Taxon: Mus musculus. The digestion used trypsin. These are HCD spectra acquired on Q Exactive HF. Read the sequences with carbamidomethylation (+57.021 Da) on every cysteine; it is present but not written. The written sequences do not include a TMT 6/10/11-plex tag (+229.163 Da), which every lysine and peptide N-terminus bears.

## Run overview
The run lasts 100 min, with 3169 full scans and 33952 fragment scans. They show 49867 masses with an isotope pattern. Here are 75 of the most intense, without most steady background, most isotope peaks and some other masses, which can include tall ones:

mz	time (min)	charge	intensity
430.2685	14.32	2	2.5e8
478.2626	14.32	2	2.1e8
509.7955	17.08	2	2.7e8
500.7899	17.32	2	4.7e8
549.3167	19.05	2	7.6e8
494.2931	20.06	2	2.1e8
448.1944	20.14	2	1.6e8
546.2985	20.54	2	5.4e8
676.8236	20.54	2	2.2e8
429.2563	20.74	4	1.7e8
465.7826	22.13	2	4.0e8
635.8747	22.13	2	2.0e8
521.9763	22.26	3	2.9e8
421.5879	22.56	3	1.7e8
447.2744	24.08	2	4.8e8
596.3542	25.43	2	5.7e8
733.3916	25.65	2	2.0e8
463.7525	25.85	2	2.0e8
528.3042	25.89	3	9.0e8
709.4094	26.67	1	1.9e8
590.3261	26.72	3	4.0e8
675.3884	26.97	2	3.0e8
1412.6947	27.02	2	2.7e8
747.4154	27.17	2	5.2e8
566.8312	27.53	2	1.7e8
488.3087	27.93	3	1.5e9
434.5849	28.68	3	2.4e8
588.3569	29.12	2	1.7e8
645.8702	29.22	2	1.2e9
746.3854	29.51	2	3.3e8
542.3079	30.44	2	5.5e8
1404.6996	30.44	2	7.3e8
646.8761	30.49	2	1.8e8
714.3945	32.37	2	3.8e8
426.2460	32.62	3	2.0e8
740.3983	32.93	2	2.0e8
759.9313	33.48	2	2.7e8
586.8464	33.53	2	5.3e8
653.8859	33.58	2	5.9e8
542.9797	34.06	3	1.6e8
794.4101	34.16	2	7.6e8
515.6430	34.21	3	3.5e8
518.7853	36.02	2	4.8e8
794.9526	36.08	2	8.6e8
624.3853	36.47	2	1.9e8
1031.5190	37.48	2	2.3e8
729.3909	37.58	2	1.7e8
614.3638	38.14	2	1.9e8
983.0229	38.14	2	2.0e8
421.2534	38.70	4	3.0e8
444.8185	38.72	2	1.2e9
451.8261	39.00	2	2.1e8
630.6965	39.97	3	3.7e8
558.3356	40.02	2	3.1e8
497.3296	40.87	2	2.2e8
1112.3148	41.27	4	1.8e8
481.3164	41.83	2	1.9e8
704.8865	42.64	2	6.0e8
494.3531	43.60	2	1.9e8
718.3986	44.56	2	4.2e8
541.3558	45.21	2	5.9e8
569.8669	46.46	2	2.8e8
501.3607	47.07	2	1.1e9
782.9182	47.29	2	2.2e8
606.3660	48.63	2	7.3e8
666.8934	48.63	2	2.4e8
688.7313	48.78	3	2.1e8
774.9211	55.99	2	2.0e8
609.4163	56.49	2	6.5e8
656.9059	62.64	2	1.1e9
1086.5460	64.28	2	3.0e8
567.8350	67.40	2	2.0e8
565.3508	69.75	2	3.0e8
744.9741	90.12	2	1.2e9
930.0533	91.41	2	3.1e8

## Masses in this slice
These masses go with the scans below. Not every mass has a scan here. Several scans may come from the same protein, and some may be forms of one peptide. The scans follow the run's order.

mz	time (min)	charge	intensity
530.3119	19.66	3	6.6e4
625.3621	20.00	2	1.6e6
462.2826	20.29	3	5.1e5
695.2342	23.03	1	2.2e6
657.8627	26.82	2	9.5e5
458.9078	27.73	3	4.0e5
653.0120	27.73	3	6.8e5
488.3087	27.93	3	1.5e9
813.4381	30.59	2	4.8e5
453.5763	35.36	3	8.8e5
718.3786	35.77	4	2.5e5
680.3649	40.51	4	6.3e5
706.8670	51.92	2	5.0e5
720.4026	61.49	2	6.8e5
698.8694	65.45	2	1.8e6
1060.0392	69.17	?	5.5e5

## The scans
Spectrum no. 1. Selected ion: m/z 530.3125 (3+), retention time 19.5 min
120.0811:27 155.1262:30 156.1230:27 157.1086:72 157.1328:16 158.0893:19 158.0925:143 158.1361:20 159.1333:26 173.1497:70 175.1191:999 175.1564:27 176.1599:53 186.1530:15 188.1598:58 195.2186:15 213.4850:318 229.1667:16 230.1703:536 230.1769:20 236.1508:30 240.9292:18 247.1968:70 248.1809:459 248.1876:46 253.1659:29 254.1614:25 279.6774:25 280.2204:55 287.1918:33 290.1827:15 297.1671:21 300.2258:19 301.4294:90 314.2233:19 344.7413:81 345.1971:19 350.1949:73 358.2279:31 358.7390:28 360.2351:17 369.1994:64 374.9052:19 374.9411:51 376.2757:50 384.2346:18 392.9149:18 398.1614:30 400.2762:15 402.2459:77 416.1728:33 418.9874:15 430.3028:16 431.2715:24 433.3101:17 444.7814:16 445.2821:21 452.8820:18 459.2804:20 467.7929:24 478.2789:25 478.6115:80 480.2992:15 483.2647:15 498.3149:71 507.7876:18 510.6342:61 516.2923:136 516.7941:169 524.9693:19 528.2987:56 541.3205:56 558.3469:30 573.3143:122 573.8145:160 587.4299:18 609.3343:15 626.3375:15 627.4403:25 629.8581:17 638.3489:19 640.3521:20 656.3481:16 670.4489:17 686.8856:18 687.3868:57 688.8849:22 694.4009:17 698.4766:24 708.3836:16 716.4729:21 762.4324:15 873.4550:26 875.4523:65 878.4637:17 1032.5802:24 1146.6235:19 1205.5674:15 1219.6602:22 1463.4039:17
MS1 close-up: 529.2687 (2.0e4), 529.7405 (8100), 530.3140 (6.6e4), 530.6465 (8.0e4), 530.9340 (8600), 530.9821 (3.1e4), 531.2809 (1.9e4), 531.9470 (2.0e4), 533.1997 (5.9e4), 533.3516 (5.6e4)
Putative IDs: {"KEAEDNLRR": "secure, 99%"}
From: Asparagine--tRNA ligase, cytoplasmic (Nars1, Q8BP47)
Fragment annotation: 175.1191 -> y1; 230.1703 -> whole tag; 516.7941 -> b5^2 iso1; 573.8145 -> b6^2 iso1; 158.0925 -> y1-17; 516.2923 -> b5^2; 573.3143 -> b6^2; 157.1086 -> y1-18; 541.3205 -> y4-17; 558.3469 -> y4; 358.7390 -> b2^2; 873.4550 -> y7; 279.6774 -> y4^2; 716.4729 -> b2; 384.2346 -> int NLR; 587.4299 -> b1; 629.8581 -> b7^2; 656.3481 -> y5-17

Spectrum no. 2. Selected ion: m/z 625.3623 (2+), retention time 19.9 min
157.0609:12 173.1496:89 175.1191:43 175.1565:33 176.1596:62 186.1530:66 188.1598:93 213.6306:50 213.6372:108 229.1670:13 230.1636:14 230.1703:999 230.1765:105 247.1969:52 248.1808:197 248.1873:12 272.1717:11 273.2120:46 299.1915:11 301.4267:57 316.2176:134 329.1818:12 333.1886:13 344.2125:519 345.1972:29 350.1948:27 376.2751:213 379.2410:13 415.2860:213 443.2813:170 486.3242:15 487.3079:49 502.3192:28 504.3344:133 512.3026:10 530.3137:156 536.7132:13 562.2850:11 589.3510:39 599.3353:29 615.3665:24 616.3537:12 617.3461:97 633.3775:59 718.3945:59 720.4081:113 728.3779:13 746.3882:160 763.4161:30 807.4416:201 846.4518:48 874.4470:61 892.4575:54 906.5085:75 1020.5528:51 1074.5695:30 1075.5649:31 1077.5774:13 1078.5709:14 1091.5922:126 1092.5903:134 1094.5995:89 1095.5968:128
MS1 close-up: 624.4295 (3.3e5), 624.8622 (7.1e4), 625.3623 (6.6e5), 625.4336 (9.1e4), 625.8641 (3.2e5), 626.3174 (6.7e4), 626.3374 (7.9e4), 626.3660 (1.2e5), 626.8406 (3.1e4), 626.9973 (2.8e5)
Putative IDs: {"NVSSEQK": "secure, 99%"}
From: MAP/microtubule affinity-regulating kinase 3 (Mark3, Q03141)
Fragment annotation: 230.1703 -> whole tag; 344.2125 -> b1; 415.2860 -> a2; 376.2751 -> y1; 807.4416 -> y5; 443.2813 -> b2; 746.3882 -> b5; 530.3137 -> b3; 316.2176 -> a1; 504.3344 -> y2; 720.4081 -> y4; 617.3461 -> b4; 906.5085 -> y6; 874.4470 -> b6; 718.3945 -> a5; 633.3775 -> y3; 487.3079 -> y2-17; 846.4518 -> a6; 589.3510 -> a4; 599.3353 -> b4-18; 502.3192 -> a3; 615.3665 -> y3-18; 486.3242 -> y2-18; 728.3779 -> b5-18; 616.3537 -> prec-18^2; 512.3026 -> b3-18

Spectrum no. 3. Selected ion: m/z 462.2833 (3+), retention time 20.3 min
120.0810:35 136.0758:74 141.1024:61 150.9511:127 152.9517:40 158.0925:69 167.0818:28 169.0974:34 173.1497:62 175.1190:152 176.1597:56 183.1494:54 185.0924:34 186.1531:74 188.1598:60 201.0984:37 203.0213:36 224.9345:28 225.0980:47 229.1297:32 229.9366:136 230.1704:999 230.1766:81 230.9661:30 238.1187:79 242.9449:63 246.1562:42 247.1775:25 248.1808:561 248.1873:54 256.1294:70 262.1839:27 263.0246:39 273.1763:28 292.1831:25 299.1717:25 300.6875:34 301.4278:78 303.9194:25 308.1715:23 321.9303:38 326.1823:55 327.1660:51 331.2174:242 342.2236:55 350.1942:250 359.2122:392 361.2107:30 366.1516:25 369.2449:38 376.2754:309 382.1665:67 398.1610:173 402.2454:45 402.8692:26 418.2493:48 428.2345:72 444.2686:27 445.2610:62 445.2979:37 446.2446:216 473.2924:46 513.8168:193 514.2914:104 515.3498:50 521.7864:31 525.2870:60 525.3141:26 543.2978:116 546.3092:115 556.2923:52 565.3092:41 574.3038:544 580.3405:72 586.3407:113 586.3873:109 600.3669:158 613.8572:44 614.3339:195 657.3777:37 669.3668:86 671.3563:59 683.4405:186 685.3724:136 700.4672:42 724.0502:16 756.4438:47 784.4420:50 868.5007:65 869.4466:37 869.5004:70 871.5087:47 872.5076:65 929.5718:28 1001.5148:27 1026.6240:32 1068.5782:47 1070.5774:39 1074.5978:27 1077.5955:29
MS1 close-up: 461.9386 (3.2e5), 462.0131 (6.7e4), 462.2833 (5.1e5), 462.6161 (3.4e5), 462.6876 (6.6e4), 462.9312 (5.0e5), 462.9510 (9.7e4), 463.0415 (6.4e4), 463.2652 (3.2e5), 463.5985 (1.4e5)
Putative IDs: {"EPSAAPARK": "secure, 99%"}
From: Inverted formin-2 (Inf2, Q0GNC1)
Fragment annotation: 230.1704 -> whole tag; 359.2122 -> b1; 376.2754 -> y1; 331.2174 -> a1; 614.3339 -> b4; 513.8168 -> y8^2; 683.4405 -> y4-17; 685.3724 -> b5; 543.2978 -> b3; 586.3407 -> a4; 586.3873 -> y3-17; 238.1187 -> int PSA-18; 256.1294 -> int PSA; 525.2870 -> b3-18; 342.2236 -> y4-17^2; 327.1660 -> int PSAA; 515.3498 -> y2-17; 700.4672 -> y4; 657.3777 -> a5; 1026.6240 -> y8; 929.5718 -> y7
Probable second peptide in the scan: ESQPLHSK [z=3] - 446.2446 -> b2; 574.3038 -> b3; 600.3669 -> y3; 671.3563 -> b4; 784.4420 -> b5

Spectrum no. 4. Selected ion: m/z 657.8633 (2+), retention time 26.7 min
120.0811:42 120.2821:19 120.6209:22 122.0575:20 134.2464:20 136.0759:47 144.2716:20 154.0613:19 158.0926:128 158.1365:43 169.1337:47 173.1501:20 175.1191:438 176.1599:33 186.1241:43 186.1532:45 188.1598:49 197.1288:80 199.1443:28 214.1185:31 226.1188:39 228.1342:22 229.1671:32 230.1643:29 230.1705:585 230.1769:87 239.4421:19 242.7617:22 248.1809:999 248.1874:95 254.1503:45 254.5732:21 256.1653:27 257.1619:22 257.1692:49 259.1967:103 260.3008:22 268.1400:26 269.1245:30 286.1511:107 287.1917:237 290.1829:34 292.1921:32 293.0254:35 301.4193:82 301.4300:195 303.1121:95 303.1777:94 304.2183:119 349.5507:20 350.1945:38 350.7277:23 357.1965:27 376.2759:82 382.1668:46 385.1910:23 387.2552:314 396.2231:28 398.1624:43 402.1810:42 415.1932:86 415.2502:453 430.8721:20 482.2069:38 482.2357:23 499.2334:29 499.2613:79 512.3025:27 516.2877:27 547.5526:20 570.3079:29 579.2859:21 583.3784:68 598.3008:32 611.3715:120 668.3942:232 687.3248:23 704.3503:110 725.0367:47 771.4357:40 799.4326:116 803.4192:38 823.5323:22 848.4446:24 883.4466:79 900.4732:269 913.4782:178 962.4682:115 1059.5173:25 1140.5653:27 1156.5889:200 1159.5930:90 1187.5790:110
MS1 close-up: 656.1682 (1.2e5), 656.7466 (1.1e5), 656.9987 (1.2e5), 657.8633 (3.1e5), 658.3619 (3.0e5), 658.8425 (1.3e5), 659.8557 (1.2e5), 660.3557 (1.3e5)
Putative IDs: {"GQPVGMNVQR": "secure, 99%"}
From: UNC79 (Unc79, E5CYJ9)
Fragment annotation: 230.1705 -> whole tag; 415.2502 -> b2; 175.1191 -> y1; 387.2552 -> a2; 900.4732 -> y8; 287.1917 -> b1; 668.3942 -> b5; 913.4782 -> b7; 158.0926 -> y1-17; 611.3715 -> b4; 799.4326 -> b6; 704.3503 -> y6; 286.1511 -> y2-17; 259.1967 -> a1; 303.1121 -> int GMN; 303.1777 -> y2; 499.2613 -> y4-17; 883.4466 -> y8-17; 583.3784 -> a4; 254.1503 -> int PVG; 402.1810 -> int VGMN; 771.4357 -> a6; 803.4192 -> y7; 598.3008 -> int PVGMNV; 499.2334 -> int PVGMN; 516.2877 -> y4; 512.3025 -> b3; 385.1910 -> int PVGM; 687.3248 -> y6-17

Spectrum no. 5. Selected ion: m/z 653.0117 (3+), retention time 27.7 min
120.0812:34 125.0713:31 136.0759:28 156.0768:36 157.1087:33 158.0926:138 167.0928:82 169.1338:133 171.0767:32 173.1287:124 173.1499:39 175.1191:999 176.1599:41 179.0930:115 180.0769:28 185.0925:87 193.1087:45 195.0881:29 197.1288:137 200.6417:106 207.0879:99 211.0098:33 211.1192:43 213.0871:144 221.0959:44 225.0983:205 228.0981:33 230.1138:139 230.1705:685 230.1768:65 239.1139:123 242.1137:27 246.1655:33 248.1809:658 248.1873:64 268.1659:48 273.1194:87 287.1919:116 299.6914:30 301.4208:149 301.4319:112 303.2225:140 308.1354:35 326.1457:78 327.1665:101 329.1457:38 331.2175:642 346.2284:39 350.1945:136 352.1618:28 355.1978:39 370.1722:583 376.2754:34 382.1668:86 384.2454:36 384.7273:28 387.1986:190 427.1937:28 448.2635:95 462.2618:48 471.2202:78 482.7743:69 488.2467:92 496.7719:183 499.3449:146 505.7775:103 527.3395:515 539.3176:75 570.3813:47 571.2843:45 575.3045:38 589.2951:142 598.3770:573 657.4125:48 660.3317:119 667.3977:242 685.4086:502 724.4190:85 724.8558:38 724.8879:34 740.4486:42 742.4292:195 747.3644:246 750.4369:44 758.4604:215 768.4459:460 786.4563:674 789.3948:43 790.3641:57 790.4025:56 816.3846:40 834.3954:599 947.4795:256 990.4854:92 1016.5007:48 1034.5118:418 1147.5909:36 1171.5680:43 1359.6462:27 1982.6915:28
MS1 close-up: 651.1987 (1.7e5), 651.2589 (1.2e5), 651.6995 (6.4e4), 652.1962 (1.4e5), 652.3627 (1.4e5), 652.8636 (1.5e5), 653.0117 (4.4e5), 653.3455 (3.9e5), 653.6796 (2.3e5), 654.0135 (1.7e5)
Putative IDs: {"TPVASTHSISSATTPDR": "secure, 99%"}
From: MAP/microtubule affinity-regulating kinase 3 (Mark3, Q03141)
Fragment annotation: 175.1191 -> y1; 230.1705 -> whole tag; 786.4563 -> b6; 331.2175 -> b1; 834.3954 -> y8; 370.1722 -> y3-17; 598.3770 -> b4; 527.3395 -> b3; 685.4086 -> b5; 768.4459 -> b6-18; 1034.5118 -> y10; 947.4795 -> y9; 747.3644 -> y7; 667.3977 -> b5-18; 758.4604 -> a6; 225.0983 -> int HS; 387.1986 -> y3; 496.7719 -> b8-18^2; 499.3449 -> a3; 213.0871 -> int PD; 589.2951 -> y5; 303.2225 -> a1; 158.0926 -> y1-17; 197.1288 -> int PV; 169.1338 -> int PV-28; 239.1139 -> int TH; 660.3317 -> y6; 505.7775 -> b8^2; 207.0879 -> int HS-18; 488.2467 -> y4; 273.1194 -> y2-17; 185.0925 -> int PD-28; 326.1457 -> int STH; 471.2202 -> y4-17; 657.4125 -> a5; 462.2618 -> b7^2; 268.1659 -> int PVA; 1016.5007 -> y10-18; 570.3813 -> a4; 571.2843 -> y5-18; 211.1192 -> int TH-28; 1171.5680 -> y11; 816.3846 -> y8-18; 355.1978 -> int PVAS; 308.1354 -> int STH-18; 157.1087 -> y1-18; 1359.6462 -> y13

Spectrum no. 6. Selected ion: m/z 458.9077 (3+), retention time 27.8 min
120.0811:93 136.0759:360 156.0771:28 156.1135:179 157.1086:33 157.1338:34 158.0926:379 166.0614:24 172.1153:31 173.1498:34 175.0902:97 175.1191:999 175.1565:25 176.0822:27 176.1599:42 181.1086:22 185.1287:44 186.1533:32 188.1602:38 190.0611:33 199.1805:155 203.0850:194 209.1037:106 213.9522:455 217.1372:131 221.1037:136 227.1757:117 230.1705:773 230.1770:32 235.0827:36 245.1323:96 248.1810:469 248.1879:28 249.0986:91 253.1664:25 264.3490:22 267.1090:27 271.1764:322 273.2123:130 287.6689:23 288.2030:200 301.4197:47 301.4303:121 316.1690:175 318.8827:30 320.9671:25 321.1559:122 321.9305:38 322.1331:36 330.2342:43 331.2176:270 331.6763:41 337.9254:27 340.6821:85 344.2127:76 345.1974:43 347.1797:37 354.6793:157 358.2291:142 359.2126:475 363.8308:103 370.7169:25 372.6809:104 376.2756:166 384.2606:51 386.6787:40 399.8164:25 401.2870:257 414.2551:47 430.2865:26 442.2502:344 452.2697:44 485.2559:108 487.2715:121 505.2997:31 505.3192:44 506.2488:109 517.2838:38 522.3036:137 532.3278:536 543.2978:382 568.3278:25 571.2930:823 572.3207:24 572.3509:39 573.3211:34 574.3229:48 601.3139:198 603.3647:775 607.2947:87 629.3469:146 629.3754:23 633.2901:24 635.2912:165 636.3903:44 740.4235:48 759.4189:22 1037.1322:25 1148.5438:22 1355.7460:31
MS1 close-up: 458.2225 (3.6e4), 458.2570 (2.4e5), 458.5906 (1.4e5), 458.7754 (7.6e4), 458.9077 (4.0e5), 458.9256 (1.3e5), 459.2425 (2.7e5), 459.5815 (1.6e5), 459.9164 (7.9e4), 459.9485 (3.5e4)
Putative IDs: {"EM[+15.9949]EHAMLIR": "secure, 99%"}
From: Serine/threonine-protein kinase TAO3 (Taok3, Q8BYC6)
Fragment annotation: 175.1191 -> y1; 571.2930 -> b3-64; 603.3647 -> y5; 230.1705 -> whole tag; 532.3278 -> y4; 359.2126 -> b1; 158.0926 -> y1-17; 442.2502 -> b2-64; 271.1764 -> y2-17; 331.2176 -> a1; 401.2870 -> y3; 288.2030 -> y2; 316.1690 -> int AML; 635.2912 -> b3; 506.2488 -> b2; 607.2947 -> a3; 384.2606 -> y3-17; 740.4235 -> y6; 386.6787 -> b4^2; 157.1086 -> y1-18; 370.7169 -> y6^2

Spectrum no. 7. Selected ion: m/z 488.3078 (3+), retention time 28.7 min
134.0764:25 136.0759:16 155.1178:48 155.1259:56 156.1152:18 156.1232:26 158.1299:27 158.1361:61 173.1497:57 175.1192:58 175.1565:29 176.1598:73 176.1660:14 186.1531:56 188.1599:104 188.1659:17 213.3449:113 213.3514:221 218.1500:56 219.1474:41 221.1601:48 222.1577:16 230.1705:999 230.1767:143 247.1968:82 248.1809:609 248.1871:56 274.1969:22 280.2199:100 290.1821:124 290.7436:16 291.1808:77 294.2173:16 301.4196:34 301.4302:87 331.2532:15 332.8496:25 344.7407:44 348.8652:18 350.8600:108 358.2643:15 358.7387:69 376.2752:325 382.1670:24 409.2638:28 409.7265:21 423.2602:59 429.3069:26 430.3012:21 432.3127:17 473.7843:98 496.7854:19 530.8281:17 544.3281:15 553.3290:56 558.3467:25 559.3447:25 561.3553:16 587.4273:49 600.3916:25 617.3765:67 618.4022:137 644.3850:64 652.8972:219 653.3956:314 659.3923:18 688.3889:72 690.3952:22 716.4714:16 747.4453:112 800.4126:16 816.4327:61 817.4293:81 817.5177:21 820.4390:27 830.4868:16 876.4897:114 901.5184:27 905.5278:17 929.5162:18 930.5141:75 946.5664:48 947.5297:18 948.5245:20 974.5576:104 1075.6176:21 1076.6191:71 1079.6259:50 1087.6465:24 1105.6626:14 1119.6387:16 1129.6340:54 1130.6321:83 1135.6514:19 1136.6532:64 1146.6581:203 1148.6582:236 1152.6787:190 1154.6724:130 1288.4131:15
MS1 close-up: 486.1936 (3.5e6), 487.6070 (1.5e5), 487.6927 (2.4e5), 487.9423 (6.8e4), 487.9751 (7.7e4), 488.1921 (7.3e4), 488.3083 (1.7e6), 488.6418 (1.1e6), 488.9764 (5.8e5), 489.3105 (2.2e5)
Putative IDs: no reliable match

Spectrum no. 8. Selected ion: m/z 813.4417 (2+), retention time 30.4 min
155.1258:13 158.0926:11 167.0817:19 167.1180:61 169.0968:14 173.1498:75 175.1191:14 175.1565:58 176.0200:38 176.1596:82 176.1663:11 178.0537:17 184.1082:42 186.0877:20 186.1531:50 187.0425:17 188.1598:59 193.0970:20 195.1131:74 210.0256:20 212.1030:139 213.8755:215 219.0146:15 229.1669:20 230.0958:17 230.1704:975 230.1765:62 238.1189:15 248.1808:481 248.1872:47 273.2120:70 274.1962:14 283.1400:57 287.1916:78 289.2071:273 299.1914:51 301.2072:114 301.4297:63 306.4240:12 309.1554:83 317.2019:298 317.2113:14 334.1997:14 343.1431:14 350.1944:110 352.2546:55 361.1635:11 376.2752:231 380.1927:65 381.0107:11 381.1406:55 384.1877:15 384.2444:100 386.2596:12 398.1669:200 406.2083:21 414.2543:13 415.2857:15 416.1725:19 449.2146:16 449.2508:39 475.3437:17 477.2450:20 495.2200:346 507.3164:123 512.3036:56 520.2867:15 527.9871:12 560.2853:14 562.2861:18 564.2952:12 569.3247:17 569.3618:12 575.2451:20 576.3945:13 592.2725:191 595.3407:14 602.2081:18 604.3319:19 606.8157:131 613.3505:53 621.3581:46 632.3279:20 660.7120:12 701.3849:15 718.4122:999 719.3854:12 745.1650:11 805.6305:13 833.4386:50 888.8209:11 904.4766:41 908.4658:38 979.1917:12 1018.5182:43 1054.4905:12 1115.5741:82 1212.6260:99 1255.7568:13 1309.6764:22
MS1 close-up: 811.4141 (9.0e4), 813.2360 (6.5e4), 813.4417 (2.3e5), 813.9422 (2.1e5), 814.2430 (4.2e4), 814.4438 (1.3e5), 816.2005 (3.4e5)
Putative IDs: {"SPPPNADPNMK": "secure, 99%"}
From: Far upstream element-binding protein 1 (Fubp1, Q91WJ8)
Fragment annotation: 718.4122 -> y4; 230.1704 -> whole tag; 495.2200 -> int PPNAD; 317.2019 -> b1; 289.2071 -> a1; 376.2752 -> y1; 398.1669 -> int PNAD; 592.2725 -> int PPPNAD; 606.8157 -> y9^2; 507.3164 -> y2; 1212.6260 -> y9; 309.1554 -> int PPN; 1115.5741 -> y8; 380.1927 -> int PPNA; 283.1400 -> int PNA; 833.4386 -> y5; 621.3581 -> y3; 1018.5182 -> y7; 904.4766 -> y6; 908.4658 -> b7; 1309.6764 -> y10; 406.2083 -> int PPPN; 477.2450 -> int PPPNA; 604.3319 -> y3-17; 701.3849 -> y4-17; 343.1431 -> int PNM; 414.2543 -> b2; 386.2596 -> a2

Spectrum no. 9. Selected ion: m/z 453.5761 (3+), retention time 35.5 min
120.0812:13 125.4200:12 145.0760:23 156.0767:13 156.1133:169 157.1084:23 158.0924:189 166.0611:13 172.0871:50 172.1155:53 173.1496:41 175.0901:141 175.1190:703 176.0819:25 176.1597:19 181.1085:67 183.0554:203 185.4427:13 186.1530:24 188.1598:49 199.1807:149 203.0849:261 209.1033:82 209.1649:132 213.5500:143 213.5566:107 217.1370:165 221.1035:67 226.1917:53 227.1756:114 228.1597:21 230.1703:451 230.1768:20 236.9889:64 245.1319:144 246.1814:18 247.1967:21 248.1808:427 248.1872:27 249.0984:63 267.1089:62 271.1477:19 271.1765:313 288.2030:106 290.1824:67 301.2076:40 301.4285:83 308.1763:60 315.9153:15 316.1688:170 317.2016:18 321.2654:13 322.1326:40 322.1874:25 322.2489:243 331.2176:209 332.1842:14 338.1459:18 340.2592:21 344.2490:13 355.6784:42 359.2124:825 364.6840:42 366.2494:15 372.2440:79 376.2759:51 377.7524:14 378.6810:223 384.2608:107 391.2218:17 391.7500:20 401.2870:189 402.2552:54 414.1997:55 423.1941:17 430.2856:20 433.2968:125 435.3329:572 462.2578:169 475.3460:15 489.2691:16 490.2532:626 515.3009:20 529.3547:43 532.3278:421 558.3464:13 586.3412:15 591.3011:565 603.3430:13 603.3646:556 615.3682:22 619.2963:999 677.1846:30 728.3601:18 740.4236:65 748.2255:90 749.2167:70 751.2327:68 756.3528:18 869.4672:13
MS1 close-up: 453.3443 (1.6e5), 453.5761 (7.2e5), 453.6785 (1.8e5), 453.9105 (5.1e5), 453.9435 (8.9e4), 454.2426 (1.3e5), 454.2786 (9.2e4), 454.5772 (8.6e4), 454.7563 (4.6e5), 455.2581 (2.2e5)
Compared with scan 6, the neutral mass is about 15.99 Da lighter. Recurring here: that scan's b1, y1, y2, y3, y4, y5 and y6. Shifted by that mass, divided by the ion's charge: scan 6's b2 to 490.2532, b3 to 619.2963, b4^2 to 378.6810.
Putative IDs: {"EMEHAMLIR": "secure, 99%"}
From: Serine/threonine-protein kinase TAO3 (Taok3, Q8BYC6)
Fragment annotation: 619.2963 -> b3; 359.2124 -> b1; 175.1190 -> y1; 490.2532 -> b2; 591.3011 -> a3; 603.3646 -> y5; 230.1703 -> whole tag; 532.3278 -> y4; 271.1765 -> y2-17; 203.0849 -> int AM; 378.6810 -> b4^2; 331.2176 -> a1; 158.0924 -> y1-17; 401.2870 -> y3; 316.1688 -> int AML; 462.2578 -> a2; 217.1370 -> int ML-28; 199.1807 -> int LI-28; 245.1319 -> int ML; 175.0901 -> int AM-28; 227.1756 -> int LI; 384.2608 -> y3-17; 288.2030 -> y2; 209.1033 -> int HA; 181.1085 -> int HA-28; 740.4236 -> y6; 249.0984 -> int EH-18; 267.1089 -> int EH; 414.1997 -> b5^2; 157.1084 -> y1-18; 515.3009 -> y4-17; 338.1459 -> int EHA; 728.3601 -> a4; 756.3528 -> b4; 586.3412 -> y5-17; 869.4672 -> y7

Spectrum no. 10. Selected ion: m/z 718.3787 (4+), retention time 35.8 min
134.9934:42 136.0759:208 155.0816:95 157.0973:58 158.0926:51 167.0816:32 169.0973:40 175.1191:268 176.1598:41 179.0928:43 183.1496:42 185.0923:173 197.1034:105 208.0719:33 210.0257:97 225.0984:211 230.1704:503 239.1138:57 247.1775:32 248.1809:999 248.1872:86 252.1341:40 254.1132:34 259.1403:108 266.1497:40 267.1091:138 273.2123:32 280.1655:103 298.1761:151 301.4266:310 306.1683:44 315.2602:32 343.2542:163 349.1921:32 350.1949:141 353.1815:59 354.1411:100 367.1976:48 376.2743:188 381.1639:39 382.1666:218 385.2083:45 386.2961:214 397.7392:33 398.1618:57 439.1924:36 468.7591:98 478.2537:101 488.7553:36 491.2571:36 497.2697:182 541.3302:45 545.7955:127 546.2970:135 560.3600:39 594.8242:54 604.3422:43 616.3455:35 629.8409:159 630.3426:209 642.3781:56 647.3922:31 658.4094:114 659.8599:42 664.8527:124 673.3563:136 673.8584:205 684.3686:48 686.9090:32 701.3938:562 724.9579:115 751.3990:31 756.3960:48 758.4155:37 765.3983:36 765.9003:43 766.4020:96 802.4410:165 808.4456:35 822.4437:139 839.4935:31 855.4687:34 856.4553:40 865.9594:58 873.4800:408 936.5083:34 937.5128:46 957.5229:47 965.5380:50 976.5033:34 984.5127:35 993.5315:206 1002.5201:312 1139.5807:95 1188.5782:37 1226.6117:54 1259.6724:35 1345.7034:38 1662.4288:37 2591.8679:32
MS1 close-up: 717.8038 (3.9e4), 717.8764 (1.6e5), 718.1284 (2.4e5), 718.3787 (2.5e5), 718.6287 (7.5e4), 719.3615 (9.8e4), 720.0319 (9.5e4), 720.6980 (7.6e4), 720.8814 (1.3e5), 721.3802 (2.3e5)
Putative IDs: {"RTATYNGPPASPSLSHEATPLSQTR with an M+2 precursor": "secure, 99%"}
From: MAP/microtubule affinity-regulating kinase 3 (Mark3, Q03141)
Fragment annotation: 701.3938 -> y6; 230.1704 -> whole tag; 873.4800 -> y8; 1002.5201 -> y9; 175.1191 -> y1; 630.3426 -> b10^2 iso1; 136.0759 -> imm(Y); 993.5315 -> b7; 673.8584 -> b11^2 iso1; 497.2697 -> b7^2; 802.4410 -> y7; 629.8409 -> b10^2; 298.1761 -> int PSL; 673.3563 -> b11^2; 546.2970 -> b8^2 iso1; 545.7955 -> b8^2; 259.1403 -> y2-17; 280.1655 -> int PSL-18; 354.1411 -> int SHE; 468.7591 -> b6^2; 766.4020 -> b13^2 iso2; 1139.5807 -> y10; 353.1815 -> int PPAS; 642.3781 -> b4-17; 1226.6117 -> y11; 158.0926 -> y1-17; 965.5380 -> a7; 756.3960 -> b13-18^2; 684.3686 -> y6-17; 937.5128 -> b6 iso1; 541.3302 -> b3-17; 385.2083 -> int SPSL; 604.3422 -> y5; 765.9003 -> b13^2 iso1; 266.1497 -> int PPA; 252.1341 -> int GPP; 856.4553 -> y8-17; 1345.7034 -> b11; 439.1924 -> int HEAT; 765.3983 -> b13^2; 488.7553 -> b7-17^2; 491.2571 -> y4; 984.5127 -> y9-18; 855.4687 -> y8-18; 936.5083 -> b6; 976.5033 -> b7-17

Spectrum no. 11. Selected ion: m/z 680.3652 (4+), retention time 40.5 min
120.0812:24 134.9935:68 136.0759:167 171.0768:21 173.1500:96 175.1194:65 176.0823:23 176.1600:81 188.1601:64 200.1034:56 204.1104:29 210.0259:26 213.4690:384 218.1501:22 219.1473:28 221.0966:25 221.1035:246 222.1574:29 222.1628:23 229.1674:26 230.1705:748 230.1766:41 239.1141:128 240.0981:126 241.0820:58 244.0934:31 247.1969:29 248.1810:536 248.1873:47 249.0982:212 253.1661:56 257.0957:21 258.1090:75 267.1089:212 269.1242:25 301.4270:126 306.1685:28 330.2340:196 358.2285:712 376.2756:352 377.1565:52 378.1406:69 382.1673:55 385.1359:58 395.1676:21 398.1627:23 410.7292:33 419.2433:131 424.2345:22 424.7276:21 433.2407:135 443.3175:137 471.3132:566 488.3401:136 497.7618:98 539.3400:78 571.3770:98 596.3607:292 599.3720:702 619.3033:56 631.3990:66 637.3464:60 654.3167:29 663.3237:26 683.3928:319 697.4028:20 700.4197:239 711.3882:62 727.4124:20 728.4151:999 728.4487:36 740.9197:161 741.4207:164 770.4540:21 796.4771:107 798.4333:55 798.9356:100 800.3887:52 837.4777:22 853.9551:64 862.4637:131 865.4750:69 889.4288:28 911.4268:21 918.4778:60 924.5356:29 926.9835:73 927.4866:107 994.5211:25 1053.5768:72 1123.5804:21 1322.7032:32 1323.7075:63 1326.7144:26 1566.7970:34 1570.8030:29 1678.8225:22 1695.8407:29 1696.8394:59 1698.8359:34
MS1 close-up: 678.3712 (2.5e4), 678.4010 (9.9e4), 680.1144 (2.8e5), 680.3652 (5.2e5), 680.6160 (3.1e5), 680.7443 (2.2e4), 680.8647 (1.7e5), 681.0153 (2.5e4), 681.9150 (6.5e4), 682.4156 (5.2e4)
Putative IDs: {"QIQEHEQDSALREQLSGYK with an M+1 precursor": "secure, 99%"}
From: Isoform 2 of Serine/threonine-protein kinase TAO2 (Taok2, Q6ZQ29-2) (or a close relative)
Fragment annotation: 728.4151 -> b4; 230.1705 -> whole tag; 358.2285 -> b1; 599.3720 -> b3; 471.3132 -> b2; 376.2756 -> y1; 683.3928 -> y4; 596.3607 -> y3; 700.4197 -> a4; 249.0982 -> int EH-18; 267.1089 -> int EH; 330.2340 -> a1; 136.0759 -> imm(Y); 741.4207 -> y11^2 iso1; 740.9197 -> y11^2; 443.3175 -> a2; 433.2407 -> b5^2; 862.4637 -> y13^2; 239.1141 -> int EH-28; 240.0981 -> int QE-18; 796.4771 -> y5; 927.4866 -> y14^2 iso1; 798.9356 -> y12^2 iso1; 571.3770 -> a3; 497.7618 -> b6^2; 539.3400 -> y2; 258.1090 -> int QE; 926.9835 -> y14^2; 1053.5768 -> y7; 865.4750 -> b5; 853.9551 -> y13-17^2; 711.3882 -> b4-17; 918.4778 -> y14-17^2; 619.3033 -> b8^2; 798.4333 -> y12^2; 377.1565 -> int QEH-18; 244.0934 -> int QD; 924.5356 -> y6; 994.5211 -> b6; 424.2345 -> b5-18^2; 837.4777 -> a5; 424.7276 -> b5-17^2; 395.1676 -> int QEH; 697.4028 -> y10^2

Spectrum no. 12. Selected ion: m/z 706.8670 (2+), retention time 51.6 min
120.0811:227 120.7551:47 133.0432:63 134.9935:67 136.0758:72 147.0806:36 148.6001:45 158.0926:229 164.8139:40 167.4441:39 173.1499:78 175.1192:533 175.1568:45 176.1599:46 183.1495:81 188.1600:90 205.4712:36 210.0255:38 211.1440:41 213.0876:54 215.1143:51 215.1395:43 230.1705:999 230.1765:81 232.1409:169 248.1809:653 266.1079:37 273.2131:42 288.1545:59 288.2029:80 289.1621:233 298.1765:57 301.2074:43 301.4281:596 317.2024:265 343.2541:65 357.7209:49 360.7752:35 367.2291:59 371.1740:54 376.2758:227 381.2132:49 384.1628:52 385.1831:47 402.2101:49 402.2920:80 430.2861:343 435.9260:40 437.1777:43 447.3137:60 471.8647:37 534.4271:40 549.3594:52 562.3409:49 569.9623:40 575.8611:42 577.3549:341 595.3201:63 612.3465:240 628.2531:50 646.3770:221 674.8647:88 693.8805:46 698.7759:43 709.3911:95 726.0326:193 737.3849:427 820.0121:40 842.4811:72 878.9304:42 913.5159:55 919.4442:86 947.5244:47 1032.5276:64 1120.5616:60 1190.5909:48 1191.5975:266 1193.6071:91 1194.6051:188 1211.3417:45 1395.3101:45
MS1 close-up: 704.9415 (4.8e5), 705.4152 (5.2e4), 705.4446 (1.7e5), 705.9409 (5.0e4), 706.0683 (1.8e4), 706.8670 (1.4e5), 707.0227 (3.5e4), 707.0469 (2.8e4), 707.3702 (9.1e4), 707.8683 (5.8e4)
Putative IDs: {"SLFCPLSM[+15.9949]GR": "secure, 99%"}
From: SH2 domain-containing protein 5 (Sh2d5, Q8JZW5)
Fragment annotation: 230.1705 -> whole tag; 175.1192 -> y1; 737.3849 -> b4; 430.2861 -> b2; 577.3549 -> b3; 317.2024 -> b1; 612.3465 -> y6-64; 158.0926 -> y1-17; 120.0811 -> imm(F); 232.1409 -> y2; 709.3911 -> a4; 674.8647 -> prec-64^2; 919.4442 -> y8-64; 402.2920 -> a2; 1032.5276 -> y9-64; 133.0432 -> imm(C(cam)); 298.1765 -> int PLS; 371.1740 -> int CPL; 549.3594 -> a3; 215.1143 -> y2-17; 402.2101 -> y4-64; 947.5244 -> b6

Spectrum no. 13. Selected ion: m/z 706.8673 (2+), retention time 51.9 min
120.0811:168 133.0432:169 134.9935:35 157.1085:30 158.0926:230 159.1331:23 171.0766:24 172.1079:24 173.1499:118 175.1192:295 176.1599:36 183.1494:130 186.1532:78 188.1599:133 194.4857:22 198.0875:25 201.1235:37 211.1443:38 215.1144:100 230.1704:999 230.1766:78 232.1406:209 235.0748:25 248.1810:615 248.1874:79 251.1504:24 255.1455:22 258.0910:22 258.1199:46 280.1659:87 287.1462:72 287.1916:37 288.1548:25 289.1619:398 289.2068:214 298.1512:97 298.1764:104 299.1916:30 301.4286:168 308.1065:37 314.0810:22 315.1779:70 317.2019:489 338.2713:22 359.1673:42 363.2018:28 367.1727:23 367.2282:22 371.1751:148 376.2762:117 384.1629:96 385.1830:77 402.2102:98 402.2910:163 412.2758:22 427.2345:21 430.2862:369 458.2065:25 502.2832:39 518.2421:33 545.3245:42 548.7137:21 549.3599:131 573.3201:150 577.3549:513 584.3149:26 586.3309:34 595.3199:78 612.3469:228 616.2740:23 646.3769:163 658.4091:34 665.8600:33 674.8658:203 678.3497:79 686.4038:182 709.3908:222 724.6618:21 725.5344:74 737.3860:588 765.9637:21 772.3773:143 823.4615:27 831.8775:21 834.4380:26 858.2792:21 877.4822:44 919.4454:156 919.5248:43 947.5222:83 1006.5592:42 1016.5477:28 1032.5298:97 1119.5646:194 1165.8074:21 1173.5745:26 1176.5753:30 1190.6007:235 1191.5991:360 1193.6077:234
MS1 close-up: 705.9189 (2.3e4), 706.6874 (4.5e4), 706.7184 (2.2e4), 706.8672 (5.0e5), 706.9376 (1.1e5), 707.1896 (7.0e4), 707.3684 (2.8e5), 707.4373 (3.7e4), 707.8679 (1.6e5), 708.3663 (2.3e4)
The same precursor as scan 12 and at about the same time. Recurring here: scan 12's b1, b2, b3, b4, b6, y1 and y2.
Putative IDs: {"SLFCPLSM[+15.9949]GR": "secure, 99%"}
From: SH2 domain-containing protein 5 (Sh2d5, Q8JZW5)
Fragment annotation: 230.1704 -> whole tag; 737.3860 -> b4; 577.3549 -> b3; 317.2019 -> b1; 430.2862 -> b2; 175.1192 -> y1; 158.0926 -> y1-17; 612.3469 -> y6-64; 709.3908 -> a4; 289.2068 -> a1; 232.1406 -> y2; 674.8658 -> prec-64^2; 133.0432 -> imm(C(cam)); 120.0811 -> imm(F); 402.2910 -> a2; 919.4454 -> y8-64; 371.1751 -> int CPL; 772.3773 -> y7-64; 549.3599 -> a3; 298.1764 -> int PLS; 215.1144 -> y2-17; 402.2102 -> y4-64; 1032.5298 -> y9-64; 280.1659 -> int PLS-18; 947.5222 -> b6; 315.1779 -> y3-64; 919.5248 -> a6; 518.2421 -> int LFCP; 157.1085 -> y1-18; 1016.5477 -> b7-18; 834.4380 -> b5; 458.2065 -> int CPLS; 412.2758 -> b2-18

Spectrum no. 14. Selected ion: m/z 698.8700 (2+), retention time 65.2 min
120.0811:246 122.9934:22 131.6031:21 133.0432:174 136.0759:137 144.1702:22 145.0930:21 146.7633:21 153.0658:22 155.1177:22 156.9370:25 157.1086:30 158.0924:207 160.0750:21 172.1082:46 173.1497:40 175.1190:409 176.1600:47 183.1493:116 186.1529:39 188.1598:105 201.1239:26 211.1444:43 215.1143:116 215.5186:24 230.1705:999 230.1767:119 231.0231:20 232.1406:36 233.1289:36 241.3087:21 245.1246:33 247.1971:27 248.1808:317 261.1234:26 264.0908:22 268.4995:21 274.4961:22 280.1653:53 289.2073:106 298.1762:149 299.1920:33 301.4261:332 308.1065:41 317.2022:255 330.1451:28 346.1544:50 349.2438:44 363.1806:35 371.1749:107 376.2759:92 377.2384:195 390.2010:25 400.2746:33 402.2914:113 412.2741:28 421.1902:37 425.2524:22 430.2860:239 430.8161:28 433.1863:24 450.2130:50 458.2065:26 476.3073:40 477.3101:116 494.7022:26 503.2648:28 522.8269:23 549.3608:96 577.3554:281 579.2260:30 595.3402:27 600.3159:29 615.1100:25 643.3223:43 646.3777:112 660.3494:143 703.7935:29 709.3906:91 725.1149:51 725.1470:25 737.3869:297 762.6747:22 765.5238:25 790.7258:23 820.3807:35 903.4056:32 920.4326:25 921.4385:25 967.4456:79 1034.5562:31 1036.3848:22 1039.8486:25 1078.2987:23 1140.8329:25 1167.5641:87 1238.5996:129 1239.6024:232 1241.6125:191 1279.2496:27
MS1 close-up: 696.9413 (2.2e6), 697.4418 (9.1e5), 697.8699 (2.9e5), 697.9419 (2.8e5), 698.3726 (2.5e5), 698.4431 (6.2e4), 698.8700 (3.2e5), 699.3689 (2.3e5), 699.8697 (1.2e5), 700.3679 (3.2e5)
Compared with scan 12, the neutral mass is about 15.99 Da lighter. The peaks in common include scan 12's b1, b2, b3, b4, y1 and y2.
Putative IDs: {"SLFCPLSMGR": "secure, 99%"}
From: SH2 domain-containing protein 5 (Sh2d5, Q8JZW5)
Fragment annotation: 230.1705 -> whole tag; 175.1190 -> y1; 737.3869 -> b4; 577.3554 -> b3; 317.2022 -> b1; 120.0811 -> imm(F); 430.2860 -> b2; 158.0924 -> y1-17; 133.0432 -> imm(C(cam)); 298.1762 -> int PLS; 660.3494 -> y6; 215.1143 -> y2-17; 402.2914 -> a2; 371.1749 -> int CPL; 289.2073 -> a1; 549.3608 -> a3; 709.3906 -> a4; 967.4456 -> y8; 280.1653 -> int PLS-18; 346.1544 -> y3-17; 450.2130 -> y4; 643.3223 -> y6-17; 421.1902 -> int LFC; 232.1406 -> y2; 363.1806 -> y3; 820.3807 -> y7; 1034.5562 -> b7; 157.1086 -> y1-18; 412.2741 -> b2-18; 458.2065 -> int CPLS; 433.1863 -> y4-17

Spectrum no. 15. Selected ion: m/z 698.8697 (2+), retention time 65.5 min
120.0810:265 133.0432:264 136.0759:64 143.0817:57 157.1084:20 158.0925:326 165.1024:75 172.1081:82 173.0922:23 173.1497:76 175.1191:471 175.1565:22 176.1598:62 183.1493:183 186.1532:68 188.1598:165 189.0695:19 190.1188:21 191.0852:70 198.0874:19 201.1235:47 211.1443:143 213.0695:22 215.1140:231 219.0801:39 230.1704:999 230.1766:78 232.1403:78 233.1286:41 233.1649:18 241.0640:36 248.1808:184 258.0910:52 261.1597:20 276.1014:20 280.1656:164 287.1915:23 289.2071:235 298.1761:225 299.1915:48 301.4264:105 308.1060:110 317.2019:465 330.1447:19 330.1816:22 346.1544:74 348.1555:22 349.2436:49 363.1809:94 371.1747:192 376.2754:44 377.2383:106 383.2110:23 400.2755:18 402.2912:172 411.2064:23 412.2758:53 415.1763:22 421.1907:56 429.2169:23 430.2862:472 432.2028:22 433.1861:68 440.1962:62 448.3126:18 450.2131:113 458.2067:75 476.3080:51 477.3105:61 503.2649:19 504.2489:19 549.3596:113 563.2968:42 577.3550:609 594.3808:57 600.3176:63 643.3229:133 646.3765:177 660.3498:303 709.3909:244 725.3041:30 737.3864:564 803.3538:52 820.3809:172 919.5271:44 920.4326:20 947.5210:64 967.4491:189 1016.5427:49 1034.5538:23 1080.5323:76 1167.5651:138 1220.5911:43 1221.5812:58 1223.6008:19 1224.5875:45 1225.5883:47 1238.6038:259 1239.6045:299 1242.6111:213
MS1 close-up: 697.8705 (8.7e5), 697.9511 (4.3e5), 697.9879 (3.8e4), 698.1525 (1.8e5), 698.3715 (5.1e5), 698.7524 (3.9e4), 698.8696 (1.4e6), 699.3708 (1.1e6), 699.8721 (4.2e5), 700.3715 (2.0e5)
Same precursor as scan 14 and at about the same time. Recurring here: scan 14's b7, y1, y2, y3, y4, y6, y7 and y8.
Putative IDs: {"SLFCPLSMGR": "secure, 99%"}
From: SH2 domain-containing protein 5 (Sh2d5, Q8JZW5)
Fragment annotation: 230.1704 -> whole tag; 577.3550 -> b3; 737.3864 -> b4; 430.2862 -> b2; 175.1191 -> y1; 317.2019 -> b1; 158.0925 -> y1-17; 660.3498 -> y6; 120.0810 -> imm(F); 133.0432 -> imm(C(cam)); 709.3909 -> a4; 289.2071 -> a1; 215.1140 -> y2-17; 298.1761 -> int PLS; 371.1747 -> int CPL; 967.4491 -> y8; 183.1493 -> int PL-28; 402.2912 -> a2; 820.3809 -> y7; 280.1656 -> int PLS-18; 211.1443 -> int PL; 643.3229 -> y6-17; 549.3596 -> a3; 450.2131 -> y4; 308.1060 -> int FC; 363.1809 -> y3; 232.1403 -> y2; 1080.5323 -> y9; 458.2067 -> int CPLS; 346.1544 -> y3-17; 191.0852 -> int SM-28; 433.1861 -> y4-17; 947.5210 -> b6; 421.1907 -> int LFC; 412.2758 -> b2-18; 258.0910 -> int CP; 803.3538 -> y7-17; 1016.5427 -> b7-18; 201.1235 -> int LS; 919.5271 -> a6; 563.2968 -> y5; 219.0801 -> int SM; 1034.5538 -> b7; 429.2169 -> int PLSM; 432.2028 -> y4-18; 276.1014 -> int SMG; 157.1084 -> y1-18; 261.1597 -> int LF; 189.0695 -> int MG; 233.1649 -> int LF-28

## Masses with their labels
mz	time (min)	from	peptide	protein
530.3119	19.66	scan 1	KEAEDNLRR	Nars1
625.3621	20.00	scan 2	NVSSEQK	Mark3
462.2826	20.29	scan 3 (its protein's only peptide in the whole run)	EPSAAPARK	Inf2 (rests on one peptide)
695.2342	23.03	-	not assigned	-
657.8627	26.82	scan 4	GQPVGMNVQR	Unc79
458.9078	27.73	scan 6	EM[+15.9949]EHAMLIR	Taok3
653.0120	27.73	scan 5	TPVASTHSISSATTPDR	Mark3
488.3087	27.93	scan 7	not assigned	-
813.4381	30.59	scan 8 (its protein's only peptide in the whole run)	SPPPNADPNMK	Fubp1 (rests on one peptide)
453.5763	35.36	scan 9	EMEHAMLIR	Taok3
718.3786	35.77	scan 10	RTATYNGPPASPSLSHEATPLSQTR with an M+2 precursor	Mark3
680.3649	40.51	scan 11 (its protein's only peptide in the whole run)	QIQEHEQDSALREQLSGYK with an M+1 precursor	Taok2 (or a close relative) (rests on one peptide)
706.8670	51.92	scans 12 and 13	SLFCPLSM[+15.9949]GR	Sh2d5
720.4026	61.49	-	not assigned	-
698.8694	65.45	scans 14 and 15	SLFCPLSMGR	Sh2d5
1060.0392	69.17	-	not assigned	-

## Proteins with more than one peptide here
- Scans 2, 5 and 10: 3 peptides of MAP/microtubule affinity-regulating kinase 3 (Mark3, Q03141). These scans cover residues 536-552, 573-597 and 641-647 of its 753 residues.